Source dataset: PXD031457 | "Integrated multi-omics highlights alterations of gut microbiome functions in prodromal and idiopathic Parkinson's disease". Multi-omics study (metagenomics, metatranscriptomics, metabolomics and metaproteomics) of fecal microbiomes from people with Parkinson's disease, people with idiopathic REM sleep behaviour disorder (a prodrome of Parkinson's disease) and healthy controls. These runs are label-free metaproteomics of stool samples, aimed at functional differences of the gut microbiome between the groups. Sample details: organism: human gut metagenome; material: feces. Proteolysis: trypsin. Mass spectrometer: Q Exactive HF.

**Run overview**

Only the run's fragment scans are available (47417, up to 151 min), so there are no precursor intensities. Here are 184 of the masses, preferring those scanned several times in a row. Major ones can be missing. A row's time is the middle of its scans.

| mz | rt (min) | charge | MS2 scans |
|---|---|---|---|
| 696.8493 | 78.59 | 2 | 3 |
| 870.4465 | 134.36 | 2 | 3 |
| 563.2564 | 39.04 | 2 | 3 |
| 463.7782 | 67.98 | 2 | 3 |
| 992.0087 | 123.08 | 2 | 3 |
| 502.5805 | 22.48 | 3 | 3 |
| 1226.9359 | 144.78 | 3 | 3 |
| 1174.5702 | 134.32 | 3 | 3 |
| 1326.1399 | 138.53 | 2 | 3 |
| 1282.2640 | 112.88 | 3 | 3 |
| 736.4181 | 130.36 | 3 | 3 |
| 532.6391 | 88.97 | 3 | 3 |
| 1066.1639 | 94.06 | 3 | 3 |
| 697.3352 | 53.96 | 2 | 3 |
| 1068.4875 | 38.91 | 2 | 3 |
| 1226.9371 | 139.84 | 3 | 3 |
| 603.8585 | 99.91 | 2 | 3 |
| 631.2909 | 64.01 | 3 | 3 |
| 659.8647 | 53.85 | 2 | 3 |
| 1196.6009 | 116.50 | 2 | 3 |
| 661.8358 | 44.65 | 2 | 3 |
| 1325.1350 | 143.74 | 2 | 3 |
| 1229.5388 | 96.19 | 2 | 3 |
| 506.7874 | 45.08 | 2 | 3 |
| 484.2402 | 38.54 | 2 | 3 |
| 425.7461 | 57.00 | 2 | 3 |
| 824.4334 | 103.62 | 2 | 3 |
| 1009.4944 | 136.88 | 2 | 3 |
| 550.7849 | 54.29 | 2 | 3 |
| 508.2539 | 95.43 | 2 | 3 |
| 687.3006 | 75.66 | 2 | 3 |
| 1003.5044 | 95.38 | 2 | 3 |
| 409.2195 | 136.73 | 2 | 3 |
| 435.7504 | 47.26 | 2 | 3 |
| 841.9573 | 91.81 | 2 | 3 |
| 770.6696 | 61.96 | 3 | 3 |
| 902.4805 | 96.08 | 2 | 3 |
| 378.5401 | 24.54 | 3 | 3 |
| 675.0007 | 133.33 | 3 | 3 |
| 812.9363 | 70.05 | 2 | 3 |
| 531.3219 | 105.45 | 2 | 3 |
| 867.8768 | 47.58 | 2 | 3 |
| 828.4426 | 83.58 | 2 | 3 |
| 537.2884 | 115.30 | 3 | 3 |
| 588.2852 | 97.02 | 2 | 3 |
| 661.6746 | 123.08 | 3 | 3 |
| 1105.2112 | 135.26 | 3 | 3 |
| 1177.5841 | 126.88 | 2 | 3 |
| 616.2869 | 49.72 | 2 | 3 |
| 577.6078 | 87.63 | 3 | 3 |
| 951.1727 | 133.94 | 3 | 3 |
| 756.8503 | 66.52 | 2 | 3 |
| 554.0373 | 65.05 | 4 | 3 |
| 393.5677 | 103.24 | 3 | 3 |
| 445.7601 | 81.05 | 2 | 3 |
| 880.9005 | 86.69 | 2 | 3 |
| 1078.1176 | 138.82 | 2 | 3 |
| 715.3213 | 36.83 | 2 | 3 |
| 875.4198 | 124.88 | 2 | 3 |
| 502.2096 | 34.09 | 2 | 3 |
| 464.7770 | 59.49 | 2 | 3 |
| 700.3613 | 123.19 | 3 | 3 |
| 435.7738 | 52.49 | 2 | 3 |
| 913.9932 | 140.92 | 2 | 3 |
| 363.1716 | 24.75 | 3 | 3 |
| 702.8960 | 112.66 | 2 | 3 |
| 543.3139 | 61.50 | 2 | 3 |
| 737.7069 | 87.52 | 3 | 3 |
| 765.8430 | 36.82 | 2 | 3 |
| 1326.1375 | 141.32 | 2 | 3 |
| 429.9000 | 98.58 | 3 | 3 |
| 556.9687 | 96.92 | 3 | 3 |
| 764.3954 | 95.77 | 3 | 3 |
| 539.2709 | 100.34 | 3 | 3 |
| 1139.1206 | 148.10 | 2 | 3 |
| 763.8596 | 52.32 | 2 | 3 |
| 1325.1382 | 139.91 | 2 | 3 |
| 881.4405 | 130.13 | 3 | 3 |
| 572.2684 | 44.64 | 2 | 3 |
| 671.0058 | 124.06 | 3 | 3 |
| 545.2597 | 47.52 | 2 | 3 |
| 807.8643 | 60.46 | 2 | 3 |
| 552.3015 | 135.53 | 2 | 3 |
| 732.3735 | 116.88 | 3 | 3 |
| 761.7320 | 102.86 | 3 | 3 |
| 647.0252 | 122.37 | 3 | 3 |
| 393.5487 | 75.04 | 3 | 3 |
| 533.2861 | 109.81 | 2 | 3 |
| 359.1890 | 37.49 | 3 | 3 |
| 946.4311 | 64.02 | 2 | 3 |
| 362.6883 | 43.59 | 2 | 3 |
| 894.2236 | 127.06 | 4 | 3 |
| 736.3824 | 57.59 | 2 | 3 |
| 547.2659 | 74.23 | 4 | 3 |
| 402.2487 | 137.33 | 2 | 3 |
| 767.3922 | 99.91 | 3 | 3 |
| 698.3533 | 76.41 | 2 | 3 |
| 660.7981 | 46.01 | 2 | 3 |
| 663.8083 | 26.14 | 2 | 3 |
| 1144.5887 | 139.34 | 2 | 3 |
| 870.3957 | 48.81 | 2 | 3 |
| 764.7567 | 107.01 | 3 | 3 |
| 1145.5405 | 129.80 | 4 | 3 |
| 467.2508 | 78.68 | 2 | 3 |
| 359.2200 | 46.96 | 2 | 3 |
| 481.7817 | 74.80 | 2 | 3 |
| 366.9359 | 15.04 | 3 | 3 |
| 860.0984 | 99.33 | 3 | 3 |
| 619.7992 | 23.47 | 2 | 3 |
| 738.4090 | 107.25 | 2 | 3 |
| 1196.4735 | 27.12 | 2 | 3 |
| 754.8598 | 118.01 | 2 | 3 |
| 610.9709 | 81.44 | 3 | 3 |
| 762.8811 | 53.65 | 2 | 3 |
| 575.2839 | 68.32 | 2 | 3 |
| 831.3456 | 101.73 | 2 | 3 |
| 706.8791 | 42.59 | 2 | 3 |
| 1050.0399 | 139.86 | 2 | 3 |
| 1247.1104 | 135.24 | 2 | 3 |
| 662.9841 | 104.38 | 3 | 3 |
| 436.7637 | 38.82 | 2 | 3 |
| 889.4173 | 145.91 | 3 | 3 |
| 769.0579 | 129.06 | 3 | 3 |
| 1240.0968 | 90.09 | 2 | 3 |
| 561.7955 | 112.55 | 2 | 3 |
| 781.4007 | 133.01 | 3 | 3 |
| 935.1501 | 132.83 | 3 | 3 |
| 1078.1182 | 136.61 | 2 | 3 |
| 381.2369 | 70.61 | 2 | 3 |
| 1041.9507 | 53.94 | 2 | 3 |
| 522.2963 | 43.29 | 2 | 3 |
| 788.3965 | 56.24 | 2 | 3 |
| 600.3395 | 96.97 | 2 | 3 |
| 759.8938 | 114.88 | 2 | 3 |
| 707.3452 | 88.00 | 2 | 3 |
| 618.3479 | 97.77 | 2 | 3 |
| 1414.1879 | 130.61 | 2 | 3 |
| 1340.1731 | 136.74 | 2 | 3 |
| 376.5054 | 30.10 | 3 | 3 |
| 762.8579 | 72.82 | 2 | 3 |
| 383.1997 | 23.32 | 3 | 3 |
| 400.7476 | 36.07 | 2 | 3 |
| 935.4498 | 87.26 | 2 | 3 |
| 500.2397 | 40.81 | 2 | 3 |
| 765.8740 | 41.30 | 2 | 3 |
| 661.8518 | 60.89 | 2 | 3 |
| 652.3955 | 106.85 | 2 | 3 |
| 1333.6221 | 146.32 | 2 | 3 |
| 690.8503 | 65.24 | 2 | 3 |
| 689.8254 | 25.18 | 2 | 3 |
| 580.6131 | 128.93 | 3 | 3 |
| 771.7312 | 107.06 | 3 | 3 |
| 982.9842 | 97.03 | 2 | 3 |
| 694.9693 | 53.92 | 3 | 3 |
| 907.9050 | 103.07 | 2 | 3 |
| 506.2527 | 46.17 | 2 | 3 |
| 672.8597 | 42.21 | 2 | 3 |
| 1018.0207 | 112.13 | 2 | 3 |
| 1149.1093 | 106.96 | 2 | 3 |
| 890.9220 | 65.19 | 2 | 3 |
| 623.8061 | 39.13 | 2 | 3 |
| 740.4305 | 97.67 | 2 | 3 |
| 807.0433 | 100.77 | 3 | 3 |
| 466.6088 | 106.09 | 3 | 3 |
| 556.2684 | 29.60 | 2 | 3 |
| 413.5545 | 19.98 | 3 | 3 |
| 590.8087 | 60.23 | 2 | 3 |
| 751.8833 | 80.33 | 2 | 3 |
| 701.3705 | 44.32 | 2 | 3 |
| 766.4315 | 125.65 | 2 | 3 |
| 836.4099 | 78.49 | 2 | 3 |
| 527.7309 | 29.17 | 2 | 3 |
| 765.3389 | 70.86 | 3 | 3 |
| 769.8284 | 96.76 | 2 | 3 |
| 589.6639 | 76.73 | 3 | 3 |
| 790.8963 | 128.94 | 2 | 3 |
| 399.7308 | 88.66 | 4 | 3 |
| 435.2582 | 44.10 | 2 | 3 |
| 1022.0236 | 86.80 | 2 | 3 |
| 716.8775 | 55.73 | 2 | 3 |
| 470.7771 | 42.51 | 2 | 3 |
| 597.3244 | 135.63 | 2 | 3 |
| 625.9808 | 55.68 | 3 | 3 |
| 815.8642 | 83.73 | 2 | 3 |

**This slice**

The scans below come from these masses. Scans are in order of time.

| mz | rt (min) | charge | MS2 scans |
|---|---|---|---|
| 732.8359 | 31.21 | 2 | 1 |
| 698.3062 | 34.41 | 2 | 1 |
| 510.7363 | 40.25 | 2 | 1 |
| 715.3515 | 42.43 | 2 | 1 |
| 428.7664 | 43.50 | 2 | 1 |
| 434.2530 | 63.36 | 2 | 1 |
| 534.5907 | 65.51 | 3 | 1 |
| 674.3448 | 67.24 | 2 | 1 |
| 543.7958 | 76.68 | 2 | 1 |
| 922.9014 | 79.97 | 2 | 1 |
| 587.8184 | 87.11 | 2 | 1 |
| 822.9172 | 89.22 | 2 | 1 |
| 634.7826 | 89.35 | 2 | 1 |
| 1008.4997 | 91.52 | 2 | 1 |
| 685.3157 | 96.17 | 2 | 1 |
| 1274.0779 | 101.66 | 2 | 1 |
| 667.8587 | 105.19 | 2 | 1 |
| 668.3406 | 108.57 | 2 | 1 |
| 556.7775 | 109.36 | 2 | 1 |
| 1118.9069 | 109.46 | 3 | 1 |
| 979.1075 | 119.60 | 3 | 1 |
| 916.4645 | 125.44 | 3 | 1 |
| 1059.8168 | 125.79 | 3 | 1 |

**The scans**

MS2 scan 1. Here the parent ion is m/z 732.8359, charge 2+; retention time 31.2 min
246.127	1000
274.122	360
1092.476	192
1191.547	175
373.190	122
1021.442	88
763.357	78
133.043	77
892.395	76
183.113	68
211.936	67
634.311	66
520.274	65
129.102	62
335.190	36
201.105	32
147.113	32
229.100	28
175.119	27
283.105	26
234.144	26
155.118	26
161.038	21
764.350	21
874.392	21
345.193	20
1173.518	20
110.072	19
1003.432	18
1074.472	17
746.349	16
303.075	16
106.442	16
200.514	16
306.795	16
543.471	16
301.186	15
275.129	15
Sequence: C[Carbamidomethyl]IVAEET[Formyl]NGQTSK (prob. 90%)
Fragment matches: y1-H2O at 129.102, a1 at 133.043, y1 at 147.113, y2 at 234.144, a2 at 246.127, b2 at 274.122, y3 at 335.190, a3 at 345.193, b3 at 373.190, y5 at 520.274, y6 at 634.311, y7 at 763.357, y8-H2O at 874.392, y8 at 892.395, y9-H2O at 1003.432, y9 at 1021.442, y10-H2O at 1074.472, y10 at 1092.476, y11 at 1191.547

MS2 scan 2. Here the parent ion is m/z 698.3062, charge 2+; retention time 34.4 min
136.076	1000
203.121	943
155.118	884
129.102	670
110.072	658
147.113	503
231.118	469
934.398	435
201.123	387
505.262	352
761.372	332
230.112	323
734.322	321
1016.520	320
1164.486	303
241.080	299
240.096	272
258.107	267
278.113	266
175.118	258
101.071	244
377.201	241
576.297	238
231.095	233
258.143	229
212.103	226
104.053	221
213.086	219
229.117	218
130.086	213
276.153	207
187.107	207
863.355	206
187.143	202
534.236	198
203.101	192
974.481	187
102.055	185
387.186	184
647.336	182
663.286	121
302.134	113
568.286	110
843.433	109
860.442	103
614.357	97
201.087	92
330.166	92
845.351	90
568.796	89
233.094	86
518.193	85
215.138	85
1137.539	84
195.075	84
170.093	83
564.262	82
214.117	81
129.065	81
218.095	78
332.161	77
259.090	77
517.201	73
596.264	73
Sequence: VMTEAEAEEEEK at M+1 (prob. 99%)
Fragment matches: imm. E at 102.055, imm. M at 104.053, y1-H2O at 129.102, y1-NH3 at 130.086, y1 at 147.113, a2 at 203.121, b2 at 231.118, y2-H2O at 258.143, y2 at 276.153, int TEA at 302.134, b3 at 332.161, y3-H2O at 387.186, y4 at 534.236, y5 at 663.286, y6 at 734.322, y7-H2O at 845.351, y7 at 863.355, y8 at 934.398, y10 at 1164.486

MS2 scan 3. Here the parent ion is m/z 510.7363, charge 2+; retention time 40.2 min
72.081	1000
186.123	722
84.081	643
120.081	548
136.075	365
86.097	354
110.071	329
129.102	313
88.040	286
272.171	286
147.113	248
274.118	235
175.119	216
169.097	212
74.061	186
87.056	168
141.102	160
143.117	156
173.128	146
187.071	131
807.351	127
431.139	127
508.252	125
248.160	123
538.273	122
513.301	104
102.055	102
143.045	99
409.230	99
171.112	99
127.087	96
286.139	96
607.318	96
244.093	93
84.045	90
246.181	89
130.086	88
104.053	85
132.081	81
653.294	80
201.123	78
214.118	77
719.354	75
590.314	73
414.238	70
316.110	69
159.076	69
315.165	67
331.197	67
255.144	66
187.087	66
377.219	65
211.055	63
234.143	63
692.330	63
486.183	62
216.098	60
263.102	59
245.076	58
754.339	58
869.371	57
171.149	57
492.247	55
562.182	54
Sequence: DWEADGVTK (prob. 70%); or other (prob. 30%)
Fragment matches: imm. V at 72.081, imm. T at 74.061, imm. E-H2O at 84.045, imm. K-NH3 at 84.081, a1 at 88.040, imm. E at 102.055, y1-H2O at 129.102, y1-NH3 at 130.086, y1 at 147.113, int ADG at 244.093, y2 at 248.160, a2 at 274.118, y6 at 590.314, y7 at 719.354

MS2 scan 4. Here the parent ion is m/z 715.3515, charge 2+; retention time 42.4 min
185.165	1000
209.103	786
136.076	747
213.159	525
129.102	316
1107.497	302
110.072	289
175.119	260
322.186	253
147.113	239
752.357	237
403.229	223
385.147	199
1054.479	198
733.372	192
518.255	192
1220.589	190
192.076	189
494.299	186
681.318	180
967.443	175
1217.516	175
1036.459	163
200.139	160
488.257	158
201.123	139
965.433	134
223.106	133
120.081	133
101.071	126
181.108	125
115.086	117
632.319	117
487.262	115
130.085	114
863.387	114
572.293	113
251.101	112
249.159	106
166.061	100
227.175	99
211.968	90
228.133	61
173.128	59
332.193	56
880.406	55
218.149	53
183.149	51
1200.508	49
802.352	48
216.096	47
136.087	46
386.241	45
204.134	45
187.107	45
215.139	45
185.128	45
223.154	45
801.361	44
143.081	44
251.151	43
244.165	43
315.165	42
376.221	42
Sequence: VIYSSQAYDANAK (prob. 99%)
Fragment matches: imm. Q at 101.071, y1-H2O at 129.102, y1-NH3 at 130.085, imm. Y at 136.076, y1 at 147.113, a2 at 185.165, y2-H2O at 200.139, y2-NH3 at 201.123, b2 at 213.159, int SQ at 216.096, y2 at 218.149, int YS-CO at 223.106, int YS at 251.101, y3-NH3 at 315.165, y3 at 332.193, b3 at 376.221, y4 at 403.229, y5 at 518.255, y6 at 681.318, y7 at 752.357, y8-NH3 at 863.387, y8 at 880.406, y9 at 967.443, y10-H2O at 1036.459, y10 at 1054.479, y11-NH3 at 1200.508

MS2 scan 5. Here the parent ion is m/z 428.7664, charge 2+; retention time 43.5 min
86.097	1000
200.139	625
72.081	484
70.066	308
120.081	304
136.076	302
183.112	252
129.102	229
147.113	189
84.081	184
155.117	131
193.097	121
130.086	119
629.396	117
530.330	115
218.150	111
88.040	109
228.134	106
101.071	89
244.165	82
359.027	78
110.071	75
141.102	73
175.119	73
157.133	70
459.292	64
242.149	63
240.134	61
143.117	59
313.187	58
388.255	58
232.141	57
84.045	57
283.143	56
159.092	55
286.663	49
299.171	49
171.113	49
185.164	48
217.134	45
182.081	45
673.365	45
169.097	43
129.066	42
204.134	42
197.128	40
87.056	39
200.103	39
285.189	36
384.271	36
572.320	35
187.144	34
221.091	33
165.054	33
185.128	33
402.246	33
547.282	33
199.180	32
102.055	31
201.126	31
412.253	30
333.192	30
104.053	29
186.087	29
Sequence: NIVAAGLAK (prob. 99%)
Fragment matches: imm. V at 72.081, imm. K-NH3 at 84.081, imm. L/I at 86.097, a1 at 87.056, int AG-CO at 101.071, int AG at 129.066, y1-H2O at 129.102, y1-NH3 at 130.086, int VA-CO at 143.117, y1 at 147.113, int LA-CO at 157.133, int VA at 171.113, int LA at 185.128, int AAG at 200.103, a2 at 200.139, y2-NH3 at 201.126, y2 at 218.150, b2 at 228.134, int VAA at 242.149, int VAAG at 299.171, int AAGL at 313.187, y4 at 388.255, y5 at 459.292, y6 at 530.330, y7 at 629.396

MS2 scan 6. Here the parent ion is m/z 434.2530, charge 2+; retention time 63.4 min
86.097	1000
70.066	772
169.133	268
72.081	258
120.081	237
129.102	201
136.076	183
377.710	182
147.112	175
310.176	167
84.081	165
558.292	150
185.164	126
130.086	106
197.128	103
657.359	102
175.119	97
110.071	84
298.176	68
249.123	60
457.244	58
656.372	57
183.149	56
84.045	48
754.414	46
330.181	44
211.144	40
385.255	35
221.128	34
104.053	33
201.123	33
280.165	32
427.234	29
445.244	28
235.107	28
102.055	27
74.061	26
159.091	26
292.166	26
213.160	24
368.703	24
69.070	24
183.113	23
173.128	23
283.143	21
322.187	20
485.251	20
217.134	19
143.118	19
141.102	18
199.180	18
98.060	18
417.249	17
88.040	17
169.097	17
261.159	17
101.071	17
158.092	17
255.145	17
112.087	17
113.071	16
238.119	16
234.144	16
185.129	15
Sequence: LPVTFYK (prob. 99%)
Fragment matches: imm. P at 70.066, imm. V at 72.081, imm. T at 74.061, imm. K-NH3 at 84.081, imm. L/I at 86.097, imm. F at 120.081, y1-H2O at 129.102, y1-NH3 at 130.086, imm. Y at 136.076, y1 at 147.112, int PV-CO at 169.133, int VT-CO at 173.128, int VT-H2O at 183.113, a2 at 183.149, int PV at 197.128, int VT at 201.123, b2 at 211.144, int TF-CO at 221.128, int TF at 249.123, int PVT-H2O at 280.165, y2-H2O at 292.166, int PVT at 298.176, y2 at 310.176, y6-H2O(2+) at 368.703, y6(2+) at 377.710, int PVTF at 445.244, y3 at 457.244, y4 at 558.292, y5 at 657.359, y6 at 754.414

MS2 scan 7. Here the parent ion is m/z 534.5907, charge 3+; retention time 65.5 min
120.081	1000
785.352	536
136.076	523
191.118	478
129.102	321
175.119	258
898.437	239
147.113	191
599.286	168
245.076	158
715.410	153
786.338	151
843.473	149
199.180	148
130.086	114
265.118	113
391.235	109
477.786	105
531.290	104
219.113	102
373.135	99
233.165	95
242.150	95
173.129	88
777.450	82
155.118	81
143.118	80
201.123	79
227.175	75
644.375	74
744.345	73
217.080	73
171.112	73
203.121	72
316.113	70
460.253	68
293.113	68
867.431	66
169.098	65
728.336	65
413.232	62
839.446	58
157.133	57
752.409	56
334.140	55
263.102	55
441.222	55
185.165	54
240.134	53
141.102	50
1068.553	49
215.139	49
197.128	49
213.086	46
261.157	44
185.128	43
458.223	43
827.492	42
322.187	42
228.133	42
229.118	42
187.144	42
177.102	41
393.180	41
Sequence: AFDEAGLIGEGTHER (prob. 99%)
Fragment matches: imm. F at 120.081, y1 at 175.119, a2 at 191.118, b2 at 219.113, int AGL at 242.150, int DEA at 316.113, b3 at 334.140, int DEAG at 373.135, y7(2+) at 393.180, y3 at 441.222, y5 at 599.286, y6 at 728.336, y7 at 785.352, y8 at 898.437, y10 at 1068.553

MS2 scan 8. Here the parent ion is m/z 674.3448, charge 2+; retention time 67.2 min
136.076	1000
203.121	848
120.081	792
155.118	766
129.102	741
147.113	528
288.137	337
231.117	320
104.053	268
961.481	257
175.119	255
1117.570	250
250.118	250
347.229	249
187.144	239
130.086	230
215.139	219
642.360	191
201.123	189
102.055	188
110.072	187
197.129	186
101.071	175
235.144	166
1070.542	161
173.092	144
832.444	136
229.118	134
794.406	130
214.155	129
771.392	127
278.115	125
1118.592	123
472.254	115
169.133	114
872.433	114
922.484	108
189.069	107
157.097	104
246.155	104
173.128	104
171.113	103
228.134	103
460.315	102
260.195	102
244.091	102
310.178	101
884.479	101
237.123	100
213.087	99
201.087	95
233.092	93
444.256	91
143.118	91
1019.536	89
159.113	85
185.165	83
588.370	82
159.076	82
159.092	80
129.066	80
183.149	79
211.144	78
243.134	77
Sequence: VMGVEEDQISIK (prob. 99%)
Fragment matches: imm. Q at 101.071, imm. E at 102.055, imm. M at 104.053, y1-H2O at 129.102, y1-NH3 at 130.086, y1 at 147.113, a2 at 203.121, b2 at 231.117, y2 at 260.195, b3 at 288.137, y3 at 347.229, y4 at 460.315, y5 at 588.370, y7 at 832.444, y8 at 961.481, y10 at 1117.570

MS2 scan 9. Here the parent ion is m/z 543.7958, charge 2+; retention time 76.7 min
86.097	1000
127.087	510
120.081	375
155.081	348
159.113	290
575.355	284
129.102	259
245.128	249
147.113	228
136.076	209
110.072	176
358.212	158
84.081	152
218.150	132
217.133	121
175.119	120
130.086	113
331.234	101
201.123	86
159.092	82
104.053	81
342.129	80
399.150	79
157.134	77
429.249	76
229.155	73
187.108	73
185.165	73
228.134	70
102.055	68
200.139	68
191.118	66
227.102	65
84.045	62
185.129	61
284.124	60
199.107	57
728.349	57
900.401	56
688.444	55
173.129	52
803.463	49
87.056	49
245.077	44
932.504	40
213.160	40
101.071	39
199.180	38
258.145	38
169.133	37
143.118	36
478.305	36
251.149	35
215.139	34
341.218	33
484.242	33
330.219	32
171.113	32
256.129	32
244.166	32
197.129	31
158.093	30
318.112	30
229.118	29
Sequence: GPEDIPFIAK (prob. 99%)
Fragment matches: imm. E-H2O at 84.045, imm. K-NH3 at 84.081, imm. L/I at 86.097, imm. E at 102.055, imm. F at 120.081, a2 at 127.087, y1-H2O at 129.102, y1-NH3 at 130.086, y1 at 147.113, b2 at 155.081, int IA-CO at 157.134, int IA at 185.129, int PE-CO at 199.107, y2-H2O at 200.139, y2-NH3 at 201.123, int PF-CO at 217.133, y2 at 218.150, int PE at 227.102, int DI at 229.118, int ED at 245.077, int PF at 245.128, a3 at 256.129, b3 at 284.124, y3 at 331.234, int PED at 342.129, int IPF at 358.212, b4 at 399.150, int PFIA at 429.249, y4 at 478.305, y5 at 575.355, y6 at 688.444, y7 at 803.463, y8 at 932.504

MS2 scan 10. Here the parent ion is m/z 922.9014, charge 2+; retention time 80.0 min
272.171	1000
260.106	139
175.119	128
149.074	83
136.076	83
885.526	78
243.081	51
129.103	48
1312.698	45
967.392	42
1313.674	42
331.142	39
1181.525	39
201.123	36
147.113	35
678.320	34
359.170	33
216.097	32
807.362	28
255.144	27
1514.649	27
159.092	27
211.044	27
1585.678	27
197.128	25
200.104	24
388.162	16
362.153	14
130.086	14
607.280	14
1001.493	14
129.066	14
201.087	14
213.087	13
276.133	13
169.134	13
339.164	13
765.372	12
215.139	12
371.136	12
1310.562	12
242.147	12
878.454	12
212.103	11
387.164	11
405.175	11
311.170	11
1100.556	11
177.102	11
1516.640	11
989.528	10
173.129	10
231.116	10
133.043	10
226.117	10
Sequence: MQAGFETLC[Carbamidomethyl]EAGYDPR (prob. 99%)
Fragment matches: int AG at 129.066, imm. C(cam) at 133.043, imm. Y at 136.076, y1 at 175.119, int TL-H2O at 197.128, int QA at 200.104, int EA at 201.087, int DP at 213.087, int TL at 215.139, b2-NH3 at 243.081, y2-NH3 at 255.144, b2 at 260.106, y2 at 272.171, int AGF at 276.133, b3 at 331.142, b4-NH3 at 371.136, b4 at 388.162, int AGFE at 405.175, y5 at 607.280, y6 at 678.320, y7 at 807.362, y8 at 967.392, y10 at 1181.525, y11 at 1310.562, y13 at 1514.649

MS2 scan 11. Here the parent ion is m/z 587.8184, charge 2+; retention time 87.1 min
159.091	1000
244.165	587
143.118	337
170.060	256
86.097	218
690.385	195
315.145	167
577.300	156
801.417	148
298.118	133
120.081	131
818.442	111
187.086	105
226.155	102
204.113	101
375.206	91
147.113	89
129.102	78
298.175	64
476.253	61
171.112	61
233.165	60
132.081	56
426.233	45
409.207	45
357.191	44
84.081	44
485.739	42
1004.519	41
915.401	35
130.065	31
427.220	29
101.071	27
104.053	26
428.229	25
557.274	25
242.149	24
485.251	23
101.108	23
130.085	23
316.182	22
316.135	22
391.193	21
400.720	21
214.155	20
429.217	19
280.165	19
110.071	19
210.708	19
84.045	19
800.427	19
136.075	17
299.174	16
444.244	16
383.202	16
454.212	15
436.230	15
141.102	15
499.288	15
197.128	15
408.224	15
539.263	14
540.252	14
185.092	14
Sequence: GLWQITTMPK (prob. 99%)
Fragment matches: imm. Q-NH3 at 84.045, imm. K-NH3 at 84.081, imm. L/I at 86.097, imm. Q at 101.071, imm. K at 101.108, imm. M at 104.053, y1-H2O at 129.102, y1-NH3 at 130.085, a2 at 143.118, y1 at 147.113, imm. W at 159.091, b2 at 171.112, int QI-CO at 214.155, y2-H2O at 226.155, int QI at 242.149, y2 at 244.165, int WQ at 315.145, b3 at 357.191, y3 at 375.206, y7-H2O(2+) at 400.720, int LWQ at 428.229, int QITT at 444.244, y4 at 476.253, b4 at 485.251, y5 at 577.300, y6 at 690.385, b7 at 800.427, y7-NH3 at 801.417, y7 at 818.442, y8 at 1004.519

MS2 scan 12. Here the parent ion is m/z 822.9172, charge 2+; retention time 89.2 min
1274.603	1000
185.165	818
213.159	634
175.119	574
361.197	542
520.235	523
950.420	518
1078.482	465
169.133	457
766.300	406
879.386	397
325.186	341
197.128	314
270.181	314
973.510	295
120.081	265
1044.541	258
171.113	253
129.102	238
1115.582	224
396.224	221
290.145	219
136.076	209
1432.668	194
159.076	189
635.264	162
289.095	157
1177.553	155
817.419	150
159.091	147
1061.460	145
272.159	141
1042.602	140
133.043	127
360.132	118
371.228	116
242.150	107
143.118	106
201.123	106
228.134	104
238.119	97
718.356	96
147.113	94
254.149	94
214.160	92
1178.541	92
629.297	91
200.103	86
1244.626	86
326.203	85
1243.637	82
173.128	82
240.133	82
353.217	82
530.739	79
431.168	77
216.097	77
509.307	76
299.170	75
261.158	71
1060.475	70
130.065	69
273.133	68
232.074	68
Sequence: VLGTPVQAIMDTEDR (prob. 99%)
Fragment matches: int LG-CO at 143.118, int GT at 159.076, int PV-CO at 169.133, int LG at 171.113, y1 at 175.119, a2 at 185.165, int PV at 197.128, int QA at 200.103, b2 at 213.159, int VQ at 228.134, int LGT-H2O at 254.149, b3 at 270.181, int LGT at 272.159, y2 at 290.145, int VQA at 299.170, int PVQ at 325.186, b4-H2O at 353.217, b4 at 371.228, int PVQA at 396.224, int PVQAI at 509.307, y4 at 520.235, y9-H2O(2+) at 530.739, y11-NH3(2+) at 629.297, y5 at 635.264, y6 at 766.300, y7 at 879.386, y8 at 950.420, y9-H2O at 1060.475, y9-NH3 at 1061.460, y9 at 1078.482, y10 at 1177.553, y11 at 1274.603, y13 at 1432.668

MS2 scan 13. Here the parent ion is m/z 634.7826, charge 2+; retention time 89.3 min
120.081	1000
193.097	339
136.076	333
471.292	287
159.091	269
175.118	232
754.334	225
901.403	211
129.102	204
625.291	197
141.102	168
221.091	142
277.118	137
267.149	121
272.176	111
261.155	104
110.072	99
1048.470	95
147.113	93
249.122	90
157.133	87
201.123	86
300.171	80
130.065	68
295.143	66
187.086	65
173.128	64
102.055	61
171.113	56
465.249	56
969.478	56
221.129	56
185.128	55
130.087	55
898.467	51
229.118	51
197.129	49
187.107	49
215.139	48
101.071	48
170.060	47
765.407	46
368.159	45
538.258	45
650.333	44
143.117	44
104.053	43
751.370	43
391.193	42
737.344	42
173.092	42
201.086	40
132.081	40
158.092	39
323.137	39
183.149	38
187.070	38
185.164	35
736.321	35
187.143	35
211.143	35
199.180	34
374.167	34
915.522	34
Sequence: GYFFESFSER (prob. 99%)
Fragment matches: imm. E at 102.055, imm. F at 120.081, imm. Y at 136.076, y1-NH3 at 158.092, y1 at 175.118, a2 at 193.097, b2 at 221.091, int FE-CO at 249.122, int FF-CO at 267.149, int FE at 277.118, int FF at 295.143, b3 at 368.159, y3-NH3 at 374.167, y3 at 391.193, y4 at 538.258, y5 at 625.291, y6-H2O at 736.321, y6 at 754.334, y7 at 901.403, y8 at 1048.470

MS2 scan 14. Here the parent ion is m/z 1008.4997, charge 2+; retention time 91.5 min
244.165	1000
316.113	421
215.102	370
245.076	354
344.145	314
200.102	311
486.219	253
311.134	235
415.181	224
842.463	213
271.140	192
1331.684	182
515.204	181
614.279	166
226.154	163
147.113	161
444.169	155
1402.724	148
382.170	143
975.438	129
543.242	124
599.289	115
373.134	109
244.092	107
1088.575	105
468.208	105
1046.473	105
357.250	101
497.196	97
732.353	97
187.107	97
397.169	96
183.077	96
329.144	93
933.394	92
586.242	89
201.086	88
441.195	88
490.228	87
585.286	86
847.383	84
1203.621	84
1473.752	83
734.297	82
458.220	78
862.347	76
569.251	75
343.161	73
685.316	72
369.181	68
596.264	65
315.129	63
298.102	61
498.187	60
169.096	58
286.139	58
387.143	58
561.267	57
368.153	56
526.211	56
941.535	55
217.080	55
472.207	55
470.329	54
Sequence: VDEAQAAGADFVGGEELIPK (prob. 99%)
Fragment matches: y1 at 147.113, int EA-H2O at 183.077, a2 at 187.107, int AQ at 200.102, int EA at 201.086, b2 at 215.102, int DE-CO at 217.080, y2-H2O at 226.154, int GAD at 244.092, y2 at 244.165, int DE at 245.076, int AQA at 271.140, int DEA-H2O at 298.102, int EAQ-H2O at 311.134, int AGAD at 315.129, int DEA at 316.113, int EAQ at 329.144, int VGGE at 343.161, b3 at 344.145, y3 at 357.250, int GGEE at 373.134, b4-H2O at 397.169, b4 at 415.181, int DEAQ at 444.169, y4 at 470.329, b5-NH3 at 526.211, b5 at 543.242, b6-H2O at 596.264, b6 at 614.279, b7 at 685.316, y8 at 842.463, y9 at 941.535, y11 at 1203.621, y13 at 1331.684, y14 at 1402.724, y15 at 1473.752

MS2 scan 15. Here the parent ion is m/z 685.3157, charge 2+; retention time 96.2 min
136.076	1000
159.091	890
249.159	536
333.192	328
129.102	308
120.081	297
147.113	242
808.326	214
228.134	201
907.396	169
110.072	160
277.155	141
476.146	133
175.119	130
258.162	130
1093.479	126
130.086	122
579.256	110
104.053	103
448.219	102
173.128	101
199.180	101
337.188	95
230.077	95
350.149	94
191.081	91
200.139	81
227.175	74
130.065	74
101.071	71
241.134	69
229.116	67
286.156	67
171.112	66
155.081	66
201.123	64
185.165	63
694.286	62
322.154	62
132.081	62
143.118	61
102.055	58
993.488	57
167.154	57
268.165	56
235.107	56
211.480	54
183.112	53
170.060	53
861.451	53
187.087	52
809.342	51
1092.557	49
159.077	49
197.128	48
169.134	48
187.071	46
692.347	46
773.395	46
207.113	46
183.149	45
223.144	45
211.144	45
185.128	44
Sequence: IYWVNDMDWK (prob. 99%)
Fragment matches: imm. M at 104.053, y1-H2O at 129.102, y1-NH3 at 130.086, imm. Y at 136.076, y1 at 147.113, imm. W at 159.091, int ND at 230.077, a2 at 249.159, int WV-CO at 258.162, b2 at 277.155, int WV at 286.156, int YW-CO at 322.154, y2 at 333.192, int YW at 350.149, y3 at 448.219, int NDMD at 476.146, y4 at 579.256, y5 at 694.286, y6 at 808.326, y7 at 907.396, y8 at 1093.479

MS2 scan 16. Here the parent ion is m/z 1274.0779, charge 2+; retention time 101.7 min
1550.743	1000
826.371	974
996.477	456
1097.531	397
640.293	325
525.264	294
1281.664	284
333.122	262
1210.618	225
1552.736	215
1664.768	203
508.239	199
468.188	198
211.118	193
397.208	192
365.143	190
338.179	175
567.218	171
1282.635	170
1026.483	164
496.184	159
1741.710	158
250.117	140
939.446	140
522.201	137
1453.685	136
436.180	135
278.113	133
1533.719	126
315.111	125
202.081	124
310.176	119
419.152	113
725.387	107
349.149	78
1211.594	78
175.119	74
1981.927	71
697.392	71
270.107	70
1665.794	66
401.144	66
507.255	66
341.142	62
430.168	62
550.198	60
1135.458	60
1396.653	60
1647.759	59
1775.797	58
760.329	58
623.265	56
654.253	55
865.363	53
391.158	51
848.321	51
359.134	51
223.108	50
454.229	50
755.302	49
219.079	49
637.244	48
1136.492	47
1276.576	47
Sequence: MSNYASTQNPGDALTGIWDQSYK (prob. 99%)
Fragment matches: int SN at 202.081, b2 at 219.079, int NY-CO at 250.117, int PGD at 270.107, int NY at 278.113, y2 at 310.176, b3-H2O at 315.111, b3 at 333.122, int PGDA at 341.142, int NYA at 349.149, int SNY at 365.143, y3 at 397.208, int WDQ at 430.168, int SNYA at 436.180, int PGDAL at 454.229, a4 at 468.188, b4 at 496.184, y4-H2O at 507.255, y4-NH3 at 508.239, y4 at 525.264, b5-NH3 at 550.198, b5 at 567.218, y5-NH3 at 623.265, y5 at 640.293, b6 at 654.253, b7 at 755.302, y6 at 826.371, y7 at 939.446, y8 at 996.477, y19(2+) at 1026.483, y9 at 1097.531, y10 at 1210.618, y11 at 1281.664, y12 at 1396.653, y13 at 1453.685, y14-NH3 at 1533.719, y14 at 1550.743, y15-NH3 at 1647.759, y15 at 1664.768, y16-NH3 at 1775.797

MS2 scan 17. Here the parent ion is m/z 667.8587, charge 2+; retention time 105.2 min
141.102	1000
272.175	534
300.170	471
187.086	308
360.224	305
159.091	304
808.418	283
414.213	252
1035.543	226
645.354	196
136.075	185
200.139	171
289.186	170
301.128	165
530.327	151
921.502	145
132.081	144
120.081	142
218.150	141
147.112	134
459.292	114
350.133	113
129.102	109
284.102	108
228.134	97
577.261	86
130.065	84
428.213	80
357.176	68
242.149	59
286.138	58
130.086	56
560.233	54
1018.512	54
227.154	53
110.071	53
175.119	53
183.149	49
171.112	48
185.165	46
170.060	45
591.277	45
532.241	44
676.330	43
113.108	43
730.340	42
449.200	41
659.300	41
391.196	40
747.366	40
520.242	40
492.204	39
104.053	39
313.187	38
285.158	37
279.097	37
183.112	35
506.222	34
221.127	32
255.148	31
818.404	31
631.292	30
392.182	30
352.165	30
Sequence: LWNLYDAVAAAK (prob. 99%)
Fragment matches: y1-H2O at 129.102, y1-NH3 at 130.086, imm. Y at 136.075, y1 at 147.112, imm. W at 159.091, int AV at 171.112, y2-H2O at 200.139, y2 at 218.150, int NL at 228.134, int AVA at 242.149, a2 at 272.175, int YD at 279.097, int DAV at 286.138, y3 at 289.186, b2 at 300.170, int WN at 301.128, int AVAA at 313.187, int YDA at 350.133, int DAVA at 357.176, y4 at 360.224, int NLY at 391.196, int LYD at 392.182, b3 at 414.213, int YDAV at 449.200, y5 at 459.292, int NLYD at 506.222, y6 at 530.327, y7 at 645.354, y8 at 808.418, y9 at 921.502, y10-NH3 at 1018.512, y10 at 1035.543

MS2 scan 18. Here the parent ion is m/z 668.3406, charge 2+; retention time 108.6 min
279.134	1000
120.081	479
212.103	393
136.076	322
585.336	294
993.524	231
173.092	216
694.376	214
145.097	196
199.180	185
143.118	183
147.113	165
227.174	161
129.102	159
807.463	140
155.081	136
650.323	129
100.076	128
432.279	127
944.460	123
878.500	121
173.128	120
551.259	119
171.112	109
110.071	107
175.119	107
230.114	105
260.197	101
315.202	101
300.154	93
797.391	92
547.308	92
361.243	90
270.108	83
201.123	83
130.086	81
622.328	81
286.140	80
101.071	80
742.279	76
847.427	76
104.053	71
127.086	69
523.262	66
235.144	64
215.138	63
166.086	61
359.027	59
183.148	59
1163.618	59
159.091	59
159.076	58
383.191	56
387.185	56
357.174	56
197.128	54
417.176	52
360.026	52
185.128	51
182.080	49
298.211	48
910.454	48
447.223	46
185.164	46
Sequence: no confident match

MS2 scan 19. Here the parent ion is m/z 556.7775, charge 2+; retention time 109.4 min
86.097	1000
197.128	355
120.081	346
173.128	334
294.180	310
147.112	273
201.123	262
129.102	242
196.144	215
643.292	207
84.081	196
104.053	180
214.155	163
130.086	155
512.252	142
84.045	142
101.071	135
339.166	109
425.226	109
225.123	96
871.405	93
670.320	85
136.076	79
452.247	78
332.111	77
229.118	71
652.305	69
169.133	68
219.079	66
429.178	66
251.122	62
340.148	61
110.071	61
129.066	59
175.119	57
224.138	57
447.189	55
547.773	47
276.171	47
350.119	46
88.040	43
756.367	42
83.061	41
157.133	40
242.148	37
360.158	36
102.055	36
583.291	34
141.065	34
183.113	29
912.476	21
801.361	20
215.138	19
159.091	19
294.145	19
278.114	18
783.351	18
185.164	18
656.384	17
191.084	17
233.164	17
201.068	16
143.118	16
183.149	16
Sequence: QLDIMSMFK (prob. 50%); or QLDLMSMFK (prob. 50%)
Fragment matches for the first candidate: imm. Q-NH3 at 84.045, imm. K-NH3 at 84.081, imm. L/I at 86.097, imm. D at 88.040, a1 at 101.071, imm. M at 104.053, imm. F at 120.081, y1-H2O at 129.102, y1-NH3 at 130.086, y1 at 147.112, int MS-CO at 191.084, int MS-H2O at 201.068, int LD-CO at 201.123, a2 at 214.155, int MS at 219.079, b2-H2O at 224.138, b2-NH3 at 225.123, int LD at 229.118, b2 at 242.148, y2-H2O at 276.171, y2 at 294.180, int MSM-H2O at 332.111, b3-H2O at 339.166, b3-NH3 at 340.148, int MSM at 350.119, int DIM at 360.158, int DIMS at 447.189, b4-H2O at 452.247, y4 at 512.252, p-H2O(2+) at 547.773, b5-H2O at 583.291, y5 at 643.292, b6-H2O at 670.320, y6 at 756.367, b7-H2O at 801.361, y7 at 871.405

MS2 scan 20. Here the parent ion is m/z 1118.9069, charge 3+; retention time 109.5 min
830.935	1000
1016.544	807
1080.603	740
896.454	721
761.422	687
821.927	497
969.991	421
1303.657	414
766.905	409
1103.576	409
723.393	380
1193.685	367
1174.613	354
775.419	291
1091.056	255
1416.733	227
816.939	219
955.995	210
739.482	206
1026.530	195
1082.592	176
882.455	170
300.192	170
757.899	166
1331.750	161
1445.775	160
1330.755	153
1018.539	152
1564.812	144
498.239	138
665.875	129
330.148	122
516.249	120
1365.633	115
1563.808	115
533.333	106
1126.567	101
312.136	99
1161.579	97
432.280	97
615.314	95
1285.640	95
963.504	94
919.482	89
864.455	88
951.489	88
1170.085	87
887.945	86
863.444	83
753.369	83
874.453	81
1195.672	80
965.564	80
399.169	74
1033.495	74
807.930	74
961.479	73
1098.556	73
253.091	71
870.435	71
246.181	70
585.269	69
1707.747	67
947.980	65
Sequence: TVVLGIRPEDIHDSQMFIEASPSAPMTSVVK (prob. 99%)
Fragment matches: y2 at 246.181, int HD at 253.091, b3 at 300.192, int PMT-H2O at 312.136, int PMT at 330.148, y4 at 432.280, int PMTSV at 516.249, y5 at 533.333, int PSAPMT at 585.269, int PMTSVV at 615.314, b12(2+) at 665.875, b13(2+) at 723.393, b7 at 739.482, b14-H2O(2+) at 757.899, y7 at 761.422, b14(2+) at 766.905, b15-H2O(2+) at 821.927, b15(2+) at 830.935, b16-NH3(2+) at 887.945, b16(2+) at 896.454, y9 at 919.482, b17-NH3(2+) at 961.479, b17(2+) at 969.991, y10 at 1016.544, b18(2+) at 1026.530, b10 at 1080.603, b19(2+) at 1091.056, y11 at 1103.576, b20(2+) at 1126.567, b21-NH3(2+) at 1161.579, b21(2+) at 1170.085, y12 at 1174.613, b11 at 1193.685, y13-H2O at 1285.640, y13 at 1303.657, b12 at 1330.755, b12+i at 1331.750, y14 at 1416.733, b13 at 1445.775, y15 at 1563.808, y15+i at 1564.812

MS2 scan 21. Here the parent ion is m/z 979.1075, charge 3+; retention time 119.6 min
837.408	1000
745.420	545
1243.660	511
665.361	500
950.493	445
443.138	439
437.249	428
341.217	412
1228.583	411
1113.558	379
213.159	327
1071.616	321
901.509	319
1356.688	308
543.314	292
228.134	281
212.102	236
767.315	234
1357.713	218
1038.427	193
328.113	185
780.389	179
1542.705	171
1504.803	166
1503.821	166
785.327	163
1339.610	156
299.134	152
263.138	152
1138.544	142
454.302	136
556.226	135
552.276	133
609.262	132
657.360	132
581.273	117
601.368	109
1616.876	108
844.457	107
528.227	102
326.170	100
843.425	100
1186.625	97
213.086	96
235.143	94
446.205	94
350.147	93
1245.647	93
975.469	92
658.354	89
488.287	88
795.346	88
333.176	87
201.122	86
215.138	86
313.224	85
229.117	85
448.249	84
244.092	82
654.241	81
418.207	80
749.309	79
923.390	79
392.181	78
Sequence: GTAPDDDIPNSFYWQDYLGDLDYVR (prob. 90%)
Fragment matches: b3-H2O at 212.102, int PNS at 299.134, int DIP at 326.170, int PDD at 328.113, int DYL at 392.181, y3 at 437.249, int PDDD at 443.138, int PNSF at 446.205, y4 at 552.276, int PDDDI at 556.226, int PNSFY at 609.262, b7-H2O at 654.241, y5 at 665.361, b8-H2O at 767.315, y6 at 780.389, b8 at 785.327, int PNSFYW at 795.346, y7 at 837.408, y8 at 950.493, y9 at 1113.558, y10 at 1228.583, y11-NH3 at 1339.610
Looks chimeric with: NLILFLGDGLGVPTVTATR/2 at m/z 979.06, with b2 at 228.134, b3 at 341.217, y4 at 448.249, b4 at 454.302, b5 at 601.368, y7 at 745.420, y9 at 901.509, y11 at 1071.616, y13 at 1243.660, y15 at 1503.821

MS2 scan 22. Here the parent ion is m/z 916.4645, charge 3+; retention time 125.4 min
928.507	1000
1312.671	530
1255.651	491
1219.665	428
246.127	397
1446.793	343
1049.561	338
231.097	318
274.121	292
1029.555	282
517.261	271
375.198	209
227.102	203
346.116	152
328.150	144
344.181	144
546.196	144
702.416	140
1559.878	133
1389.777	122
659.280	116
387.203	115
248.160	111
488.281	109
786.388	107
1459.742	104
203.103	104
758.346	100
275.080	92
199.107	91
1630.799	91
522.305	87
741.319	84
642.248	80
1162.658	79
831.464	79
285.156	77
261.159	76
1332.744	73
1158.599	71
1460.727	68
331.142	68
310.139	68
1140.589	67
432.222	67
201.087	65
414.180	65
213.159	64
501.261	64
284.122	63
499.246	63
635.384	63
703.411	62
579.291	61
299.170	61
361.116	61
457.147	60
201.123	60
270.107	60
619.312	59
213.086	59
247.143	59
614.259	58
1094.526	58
Sequence: AEC[Carbamidomethyl]NALVVFLGNFGPETPETLIAER (prob. 99%)
Fragment matches: int TP at 199.107, b2 at 201.087, int ET-CO at 203.103, int ET-H2O at 213.086, int LV at 213.159, int PE at 227.102, int ET at 231.097, int VF at 247.143, int FL at 261.159, int C[Carbamidomethyl]N at 275.080, int GPE at 284.122, int LGN at 285.156, int NAL at 299.170, int PET-H2O at 310.139, int PET at 328.150, int ETL at 344.181, int C[Carbamidomethyl]NA at 346.116, b3 at 361.116, y3 at 375.198, int FLGN at 432.222, b4-H2O at 457.147, y4 at 488.281, b5 at 546.196, b6-NH3 at 642.248, b6 at 659.280, y6 at 702.416, b7-NH3 at 741.319, b7 at 758.346, y8 at 928.507, y9 at 1029.555, y10-H2O at 1140.589, y10 at 1158.599, y11 at 1255.651, y12 at 1312.671, y13 at 1459.742, y15 at 1630.799

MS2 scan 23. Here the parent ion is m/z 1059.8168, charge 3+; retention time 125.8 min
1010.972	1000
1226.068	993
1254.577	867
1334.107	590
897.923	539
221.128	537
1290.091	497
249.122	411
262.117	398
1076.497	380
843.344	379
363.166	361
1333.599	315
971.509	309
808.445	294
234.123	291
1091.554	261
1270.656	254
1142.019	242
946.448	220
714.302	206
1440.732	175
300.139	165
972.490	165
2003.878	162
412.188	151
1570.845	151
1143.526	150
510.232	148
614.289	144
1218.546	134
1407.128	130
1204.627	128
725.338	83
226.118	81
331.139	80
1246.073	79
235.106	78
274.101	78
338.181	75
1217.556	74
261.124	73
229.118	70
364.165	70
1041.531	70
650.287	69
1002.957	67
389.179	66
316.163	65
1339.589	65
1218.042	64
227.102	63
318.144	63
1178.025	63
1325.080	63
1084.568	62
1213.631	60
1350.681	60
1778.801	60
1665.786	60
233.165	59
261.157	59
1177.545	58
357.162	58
Sequence: none found

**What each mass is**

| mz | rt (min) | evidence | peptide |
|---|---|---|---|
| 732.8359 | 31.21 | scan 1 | C[Carbamidomethyl]IVAEET[Formyl]NGQTSK |
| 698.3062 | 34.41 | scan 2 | VMTEAEAEEEEK at M+1 |
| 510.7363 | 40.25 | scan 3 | DWEADGVTK (uncertain) |
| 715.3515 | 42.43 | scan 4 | VIYSSQAYDANAK |
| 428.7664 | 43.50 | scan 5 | NIVAAGLAK |
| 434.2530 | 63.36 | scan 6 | LPVTFYK |
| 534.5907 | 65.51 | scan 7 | AFDEAGLIGEGTHER |
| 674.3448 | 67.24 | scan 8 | VMGVEEDQISIK |
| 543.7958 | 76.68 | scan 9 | GPEDIPFIAK |
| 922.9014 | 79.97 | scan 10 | MQAGFETLC[Carbamidomethyl]EAGYDPR |
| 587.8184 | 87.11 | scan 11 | GLWQITTMPK |
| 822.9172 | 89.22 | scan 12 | VLGTPVQAIMDTEDR |
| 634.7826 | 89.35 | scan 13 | GYFFESFSER |
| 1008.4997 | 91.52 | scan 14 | VDEAQAAGADFVGGEELIPK |
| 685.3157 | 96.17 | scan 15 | IYWVNDMDWK |
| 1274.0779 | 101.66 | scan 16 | MSNYASTQNPGDALTGIWDQSYK |
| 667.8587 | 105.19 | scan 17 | LWNLYDAVAAAK |
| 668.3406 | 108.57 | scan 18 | unassigned |
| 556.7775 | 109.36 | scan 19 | QLDIMSMFK (I or L uncertain) |
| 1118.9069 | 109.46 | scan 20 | TVVLGIRPEDIHDSQMFIEASPSAPMTSVVK |
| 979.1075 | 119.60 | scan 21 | GTAPDDDIPNSFYWQDYLGDLDYVR |
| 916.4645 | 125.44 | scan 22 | AEC[Carbamidomethyl]NALVVFLGNFGPETPETLIAER |
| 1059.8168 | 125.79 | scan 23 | unassigned |